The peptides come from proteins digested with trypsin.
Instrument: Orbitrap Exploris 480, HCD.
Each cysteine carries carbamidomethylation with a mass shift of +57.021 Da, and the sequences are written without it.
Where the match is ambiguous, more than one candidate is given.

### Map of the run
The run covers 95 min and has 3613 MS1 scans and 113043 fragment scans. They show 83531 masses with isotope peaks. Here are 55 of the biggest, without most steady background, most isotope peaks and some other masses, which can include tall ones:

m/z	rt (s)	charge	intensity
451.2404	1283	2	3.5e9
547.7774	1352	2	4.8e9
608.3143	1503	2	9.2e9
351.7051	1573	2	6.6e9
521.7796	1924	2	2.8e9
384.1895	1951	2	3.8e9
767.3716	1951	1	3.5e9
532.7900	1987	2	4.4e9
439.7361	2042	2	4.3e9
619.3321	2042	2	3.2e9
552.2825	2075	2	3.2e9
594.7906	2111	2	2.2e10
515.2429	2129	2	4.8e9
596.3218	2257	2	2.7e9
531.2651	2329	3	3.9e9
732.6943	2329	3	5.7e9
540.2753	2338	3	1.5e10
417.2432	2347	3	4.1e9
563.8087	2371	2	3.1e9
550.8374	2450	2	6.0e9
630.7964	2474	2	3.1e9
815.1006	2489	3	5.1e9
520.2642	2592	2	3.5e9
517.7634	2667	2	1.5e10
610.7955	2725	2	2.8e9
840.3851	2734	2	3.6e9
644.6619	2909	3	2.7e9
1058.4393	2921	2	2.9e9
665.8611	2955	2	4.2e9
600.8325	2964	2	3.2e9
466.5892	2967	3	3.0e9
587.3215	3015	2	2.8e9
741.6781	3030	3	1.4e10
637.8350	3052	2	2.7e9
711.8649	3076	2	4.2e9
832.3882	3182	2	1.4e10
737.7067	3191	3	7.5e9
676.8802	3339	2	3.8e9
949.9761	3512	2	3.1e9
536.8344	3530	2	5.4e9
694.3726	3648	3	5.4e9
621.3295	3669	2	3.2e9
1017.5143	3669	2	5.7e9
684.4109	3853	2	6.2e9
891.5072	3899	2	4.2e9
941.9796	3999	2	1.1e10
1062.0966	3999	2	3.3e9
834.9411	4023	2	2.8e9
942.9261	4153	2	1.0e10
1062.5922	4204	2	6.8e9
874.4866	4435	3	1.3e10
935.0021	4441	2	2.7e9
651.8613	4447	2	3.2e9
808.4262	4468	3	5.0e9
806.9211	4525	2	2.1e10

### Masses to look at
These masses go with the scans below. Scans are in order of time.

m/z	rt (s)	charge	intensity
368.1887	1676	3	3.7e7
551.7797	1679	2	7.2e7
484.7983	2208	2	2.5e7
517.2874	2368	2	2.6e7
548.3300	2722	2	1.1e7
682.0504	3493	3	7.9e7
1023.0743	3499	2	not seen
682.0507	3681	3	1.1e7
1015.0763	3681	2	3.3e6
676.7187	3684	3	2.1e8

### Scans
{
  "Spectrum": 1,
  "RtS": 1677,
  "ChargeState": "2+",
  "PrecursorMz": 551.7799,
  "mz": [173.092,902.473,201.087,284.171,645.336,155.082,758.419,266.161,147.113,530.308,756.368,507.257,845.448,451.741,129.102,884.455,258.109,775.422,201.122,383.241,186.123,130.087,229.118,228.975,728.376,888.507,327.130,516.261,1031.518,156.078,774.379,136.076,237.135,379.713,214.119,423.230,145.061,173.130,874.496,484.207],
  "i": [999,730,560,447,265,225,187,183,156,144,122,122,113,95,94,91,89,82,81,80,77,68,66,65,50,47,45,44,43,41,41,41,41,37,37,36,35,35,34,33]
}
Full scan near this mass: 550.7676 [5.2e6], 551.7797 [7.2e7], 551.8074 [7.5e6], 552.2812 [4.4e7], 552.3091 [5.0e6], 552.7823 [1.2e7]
Candidates, best first:
- AEGSLDFVHK (secure)
Marked peaks:
y1 147.113
y2 284.171
y3 383.241
y4 530.308
y5 645.336
y6 758.419
y6(2+) 379.713
y7 845.448
y7(2+) 423.230
y8 902.473
y8(2+) 451.741
y9 1031.518
y9(2+) 516.261
b2 201.087
b3 258.109
y1-18 129.102
y1-17 130.087
y2-18 266.161
y8-18 884.455
y9-18(2+) 507.257
b4-18 327.130
a2 173.092
int. GS 145.061
int. SL-28 173.130
int. SL 201.122
int. LD 229.118
int. VH 237.135

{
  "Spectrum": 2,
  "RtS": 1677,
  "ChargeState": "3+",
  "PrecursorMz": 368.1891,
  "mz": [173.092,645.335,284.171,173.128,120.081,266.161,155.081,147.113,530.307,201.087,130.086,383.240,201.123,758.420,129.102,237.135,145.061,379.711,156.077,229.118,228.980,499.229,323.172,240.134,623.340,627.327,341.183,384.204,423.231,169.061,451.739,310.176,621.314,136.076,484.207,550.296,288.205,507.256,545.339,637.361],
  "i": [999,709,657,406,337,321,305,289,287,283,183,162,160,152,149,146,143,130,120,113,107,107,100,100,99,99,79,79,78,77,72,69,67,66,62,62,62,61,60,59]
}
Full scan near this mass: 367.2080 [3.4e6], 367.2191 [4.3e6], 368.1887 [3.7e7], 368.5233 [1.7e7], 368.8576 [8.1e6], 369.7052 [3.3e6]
The same neutral mass as scan 1, at another charge and at about the same time. Recurring here: that scan's y2, y3, y4, y5, y6, y6(2+), y7(2+) and y8(2+).
Candidates, best first:
- AEGSLDFVHK (secure)
Marked peaks:
y1 147.113
y2 284.171
y3 383.240
y4 530.307
y5 645.335
y5(2+) 323.172
y6 758.420
y6(2+) 379.711
y7(2+) 423.231
y8(2+) 451.739
b2 201.087
y1-18 129.102
y1-17 130.086
y2-18 266.161
y5-18 627.327
y9-18(2+) 507.256
a2 173.092
int. GS 145.061
int. SL-28 173.128
int. SL 201.123
int. LD 229.118
int. VH 237.135
int. FVH 384.204
int. DFVH 499.229
immonium F 120.081

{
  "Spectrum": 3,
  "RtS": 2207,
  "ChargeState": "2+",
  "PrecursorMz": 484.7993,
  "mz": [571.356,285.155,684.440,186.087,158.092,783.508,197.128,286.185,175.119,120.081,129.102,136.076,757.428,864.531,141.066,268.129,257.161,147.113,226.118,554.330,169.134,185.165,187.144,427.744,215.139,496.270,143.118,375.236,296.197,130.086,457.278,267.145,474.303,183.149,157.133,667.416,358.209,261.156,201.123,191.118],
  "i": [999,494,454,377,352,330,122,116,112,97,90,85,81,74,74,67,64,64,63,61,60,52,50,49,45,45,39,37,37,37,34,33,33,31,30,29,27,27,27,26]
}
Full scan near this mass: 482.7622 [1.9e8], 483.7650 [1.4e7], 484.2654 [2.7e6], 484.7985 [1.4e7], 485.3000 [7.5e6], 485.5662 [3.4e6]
Candidates, best first:
- NAVIPVVTR (probable)
Marked peaks:
y1 175.119
y3 375.236
y4 474.303
y5 571.356
y5(2+) 286.185
y6 684.440
y7 783.508
b2 186.087
b3 285.155
y3-17 358.209
y4-17 457.278
y5-17 554.330
y6-17 667.416
b3-18 267.145
b3-17 268.129
a2 158.092
a3 257.161
int. PV-28 169.134
int. PV 197.128
int. VT 201.123
int. PVV 296.197

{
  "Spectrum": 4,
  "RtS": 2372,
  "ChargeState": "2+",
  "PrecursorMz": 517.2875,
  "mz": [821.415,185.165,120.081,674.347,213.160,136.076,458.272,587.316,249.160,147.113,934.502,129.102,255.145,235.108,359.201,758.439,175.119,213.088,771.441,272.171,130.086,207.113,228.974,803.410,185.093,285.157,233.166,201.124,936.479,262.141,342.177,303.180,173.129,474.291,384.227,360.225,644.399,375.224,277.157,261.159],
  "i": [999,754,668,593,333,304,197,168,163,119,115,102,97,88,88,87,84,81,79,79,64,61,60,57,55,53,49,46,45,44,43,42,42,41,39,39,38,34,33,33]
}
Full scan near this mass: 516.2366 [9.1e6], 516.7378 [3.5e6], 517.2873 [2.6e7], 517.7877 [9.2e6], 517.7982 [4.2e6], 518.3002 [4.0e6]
Candidates, best first:
- VLFSEVSPR (secure)
Marked peaks:
y1 175.119
y2 272.171
y3 359.201
y4 458.272
y5 587.316
y6 674.347
y7 821.415
y8 934.502
b2 213.160
b3 360.225
y2-17 255.145
y3-17 342.177
y5-18(2+) 285.157
y7-18 803.410
a2 185.165
int. SP 185.093
int. FS-28 207.113
int. LF-28 233.166
int. FS 235.108
int. LF 261.159
immonium F 120.081

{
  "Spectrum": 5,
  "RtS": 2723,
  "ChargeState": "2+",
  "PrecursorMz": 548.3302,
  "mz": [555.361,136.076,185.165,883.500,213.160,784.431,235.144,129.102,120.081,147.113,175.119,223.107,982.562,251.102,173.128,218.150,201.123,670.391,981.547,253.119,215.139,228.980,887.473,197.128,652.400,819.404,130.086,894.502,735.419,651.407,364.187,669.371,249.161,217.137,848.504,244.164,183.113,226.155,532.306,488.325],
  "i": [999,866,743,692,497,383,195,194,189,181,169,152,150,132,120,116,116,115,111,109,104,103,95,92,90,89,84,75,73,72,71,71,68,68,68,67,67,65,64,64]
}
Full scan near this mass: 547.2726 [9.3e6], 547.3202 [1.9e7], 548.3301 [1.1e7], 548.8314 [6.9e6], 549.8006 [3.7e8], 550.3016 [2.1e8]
Candidates, best first:
- IVVNDPLAVR (secure)
Marked peaks:
y1 175.119
y5 555.361
y6 670.391
y7 784.431
y8 883.500
y9 982.562
b2 213.160
a2 185.165

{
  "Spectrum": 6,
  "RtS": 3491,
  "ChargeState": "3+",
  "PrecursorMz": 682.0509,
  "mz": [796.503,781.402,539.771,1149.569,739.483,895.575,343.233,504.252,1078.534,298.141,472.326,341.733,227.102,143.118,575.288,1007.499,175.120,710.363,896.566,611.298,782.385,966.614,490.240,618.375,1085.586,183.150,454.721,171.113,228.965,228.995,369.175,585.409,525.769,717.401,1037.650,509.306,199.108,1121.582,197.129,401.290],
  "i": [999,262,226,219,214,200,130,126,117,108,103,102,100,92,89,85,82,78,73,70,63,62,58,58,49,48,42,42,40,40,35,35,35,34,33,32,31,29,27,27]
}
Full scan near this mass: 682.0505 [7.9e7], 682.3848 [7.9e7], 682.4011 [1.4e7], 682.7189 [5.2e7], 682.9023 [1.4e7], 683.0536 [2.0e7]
Candidates, best first:
- GLM[Oxidation]VGHVAPEAAVGGPIALIR (secure)
Marked peaks:
y1 175.120
y3 401.290
y4 472.326
y5 585.409
y6(2+) 341.733
y7 739.483
y8 796.503
y9 895.575
y10 966.614
y11 1037.650
b2 171.113
b6 611.298
b7 710.363
b8 781.402
b10 1007.499
b10(2+) 504.252
b11 1078.534
b11(2+) 539.771
b12 1149.569
b12(2+) 575.288
b8-64 717.401
a2 143.118
a12 1121.582
int. PE-28 199.108
int. PE 227.102
int. APE 298.141
int. APEA 369.175

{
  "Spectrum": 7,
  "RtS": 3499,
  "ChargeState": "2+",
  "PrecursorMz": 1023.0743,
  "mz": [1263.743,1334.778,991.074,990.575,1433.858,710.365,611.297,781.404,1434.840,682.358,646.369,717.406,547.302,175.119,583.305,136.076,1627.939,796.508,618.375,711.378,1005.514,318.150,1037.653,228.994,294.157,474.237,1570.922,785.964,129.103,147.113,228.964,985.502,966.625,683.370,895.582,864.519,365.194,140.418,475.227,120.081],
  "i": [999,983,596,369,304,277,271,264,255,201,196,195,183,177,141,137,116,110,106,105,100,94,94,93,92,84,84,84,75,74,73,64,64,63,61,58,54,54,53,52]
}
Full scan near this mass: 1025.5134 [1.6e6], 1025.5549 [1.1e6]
Candidates, best first:
- GLM[Oxidation]VGHVAPEAAVGGPIALIR selected as M+1 (secure)
Marked peaks:
y1 175.119
y8 796.508
y9 895.582
y10 966.625
y11 1037.653
y13 1263.743
y14 1334.778
y15 1433.858
y16 1570.922
y16(2+) 785.964
y17 1627.939
b3 318.150
b5 474.237
b6 611.297
b7 710.365
b8 781.404
b6-64 547.302
b7-64 646.369
b8-64 717.406
a6 583.305
precursor-64(2+) 990.575
int. VGH 294.157
int. GHVA 365.194
precursor-64(2+) 13C 991.074

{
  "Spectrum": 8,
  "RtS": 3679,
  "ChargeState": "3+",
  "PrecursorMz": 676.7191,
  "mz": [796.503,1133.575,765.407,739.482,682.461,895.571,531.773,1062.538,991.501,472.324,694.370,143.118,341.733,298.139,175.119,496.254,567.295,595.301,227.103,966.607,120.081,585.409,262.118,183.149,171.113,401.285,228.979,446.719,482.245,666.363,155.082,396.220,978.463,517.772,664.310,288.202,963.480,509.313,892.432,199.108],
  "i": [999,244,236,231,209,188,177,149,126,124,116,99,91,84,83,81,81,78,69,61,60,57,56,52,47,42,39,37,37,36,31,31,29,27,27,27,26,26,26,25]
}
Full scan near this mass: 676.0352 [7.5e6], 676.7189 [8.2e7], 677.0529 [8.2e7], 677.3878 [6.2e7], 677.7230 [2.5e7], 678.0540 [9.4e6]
Against scan 6, this peptide measures about 16.00 Da lighter. The peaks in common include that scan's y3, y4, y5, y6(2+), y7, y8, y9 and y10. Shifted by that mass, divided by the ion's charge: that scan's b6 to 595.301, b7 to 694.370, b8 to 765.407, b10 to 991.501, b10(2+) to 496.254.
Candidates, best first:
- GLMVGHVAPEAAVGGPIALIR (secure)
Marked peaks:
y1 175.119
y2 288.202
y3 401.285
y4 472.324
y5 585.409
y6 682.461
y6(2+) 341.733
y7 739.482
y8 796.503
y9 895.571
y10 966.607
b2 171.113
b6 595.301
b7 694.370
b8 765.407
b10 991.501
b10(2+) 496.254
b11 1062.538
b11(2+) 531.773
b12 1133.575
b12(2+) 567.295
a2 143.118
int. GP 155.082
int. PE-28 199.108
int. PE 227.103
int. APE 298.139

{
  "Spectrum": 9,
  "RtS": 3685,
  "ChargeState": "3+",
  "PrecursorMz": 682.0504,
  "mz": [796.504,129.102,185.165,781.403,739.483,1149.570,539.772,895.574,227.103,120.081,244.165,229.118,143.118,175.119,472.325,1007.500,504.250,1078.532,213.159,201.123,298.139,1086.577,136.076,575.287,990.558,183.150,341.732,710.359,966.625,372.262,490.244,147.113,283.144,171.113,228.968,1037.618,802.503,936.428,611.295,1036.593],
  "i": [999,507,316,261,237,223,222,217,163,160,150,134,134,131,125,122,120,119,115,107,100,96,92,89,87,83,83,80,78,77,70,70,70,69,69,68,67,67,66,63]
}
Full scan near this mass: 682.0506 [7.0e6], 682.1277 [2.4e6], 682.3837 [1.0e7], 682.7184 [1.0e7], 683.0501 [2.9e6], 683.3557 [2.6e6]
Same precursor as scan 6, but 3 min later. Shared peaks include that scan's b12, b12(2+), y1, y4, y6(2+), y7, y8 and y9.
Candidates, best first:
- GLM[Oxidation]VGHVAPEAAVGGPIALIR (secure)
Marked peaks:
y1 175.119
y4 472.325
y6(2+) 341.732
y7 739.483
y8 796.504
y9 895.574
b2 171.113
b6 611.295
b7 710.359
b8 781.403
b10 1007.500
b10(2+) 504.250
b11 1078.532
b11(2+) 539.772
b12 1149.570
b12(2+) 575.287
a2 143.118
int. PE 227.103
int. APE 298.139

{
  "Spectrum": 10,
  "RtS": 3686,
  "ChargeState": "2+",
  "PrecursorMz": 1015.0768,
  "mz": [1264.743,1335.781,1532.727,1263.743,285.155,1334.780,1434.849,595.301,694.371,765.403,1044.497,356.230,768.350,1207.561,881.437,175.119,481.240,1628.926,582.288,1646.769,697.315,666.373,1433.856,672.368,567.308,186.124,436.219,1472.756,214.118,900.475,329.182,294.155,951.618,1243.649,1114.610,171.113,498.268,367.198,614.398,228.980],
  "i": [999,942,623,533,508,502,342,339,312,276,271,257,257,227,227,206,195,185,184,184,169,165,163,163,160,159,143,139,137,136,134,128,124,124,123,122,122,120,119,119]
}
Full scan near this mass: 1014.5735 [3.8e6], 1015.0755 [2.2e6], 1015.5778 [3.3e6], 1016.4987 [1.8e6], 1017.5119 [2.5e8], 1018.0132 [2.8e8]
Candidates, best first:
- GLMVGHVAPEAAVGGPIALIR selected as M+1 (probable)
Marked peaks:
y1 175.119
y13 1263.743
y14 1334.780
y15 1433.856
b2 171.113
b6 595.301
b7 694.371
b8 765.403
a6 567.308
a7 666.373
int. VGG 214.118
int. AVGG 285.155
int. VGH 294.155
y13 13C 1264.743
y14 13C 1335.781
y15 13C 1434.849

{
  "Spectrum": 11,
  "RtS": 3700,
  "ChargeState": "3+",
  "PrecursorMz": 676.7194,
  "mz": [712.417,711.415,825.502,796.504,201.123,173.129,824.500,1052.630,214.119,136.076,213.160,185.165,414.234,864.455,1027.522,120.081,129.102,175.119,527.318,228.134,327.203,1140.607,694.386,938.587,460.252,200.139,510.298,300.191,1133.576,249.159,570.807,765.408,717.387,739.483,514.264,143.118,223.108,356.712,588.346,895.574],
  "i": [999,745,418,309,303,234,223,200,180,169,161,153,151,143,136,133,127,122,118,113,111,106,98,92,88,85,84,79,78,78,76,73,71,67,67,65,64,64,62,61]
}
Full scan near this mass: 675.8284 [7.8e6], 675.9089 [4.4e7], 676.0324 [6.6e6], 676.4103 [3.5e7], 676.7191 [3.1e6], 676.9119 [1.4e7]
Same precursor as scan 8 and at about the same time. Recurring here: scan 8's b8, b12, y1, y7, y8 and y9.
Candidates, best first:
- GLMVGHVAPEAAVGGPIALIR (probable)
Marked peaks:
y1 175.119
y7 739.483
y8 796.504
y9 895.574
b8 765.408
b12 1133.576
a2 143.118
Probable co-eluting peptide: SLVNIIPPASALR, 2+, precursor 675.91. Ions: b2 201.123, b3 300.191, b4 414.234, b5 527.318, y7 711.415, y8 824.500

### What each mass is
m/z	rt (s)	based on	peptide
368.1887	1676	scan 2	AEGSLDFVHK
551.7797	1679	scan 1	AEGSLDFVHK
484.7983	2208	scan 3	NAVIPVVTR
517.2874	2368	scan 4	VLFSEVSPR
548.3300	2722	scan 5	IVVNDPLAVR
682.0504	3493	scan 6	GLM[Oxidation]VGHVAPEAAVGGPIALIR
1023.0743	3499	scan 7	GLM[Oxidation]VGHVAPEAAVGGPIALIR selected as M+1
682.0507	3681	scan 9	GLM[Oxidation]VGHVAPEAAVGGPIALIR
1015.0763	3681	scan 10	GLMVGHVAPEAAVGGPIALIR selected as M+1
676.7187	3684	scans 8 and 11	GLMVGHVAPEAAVGGPIALIR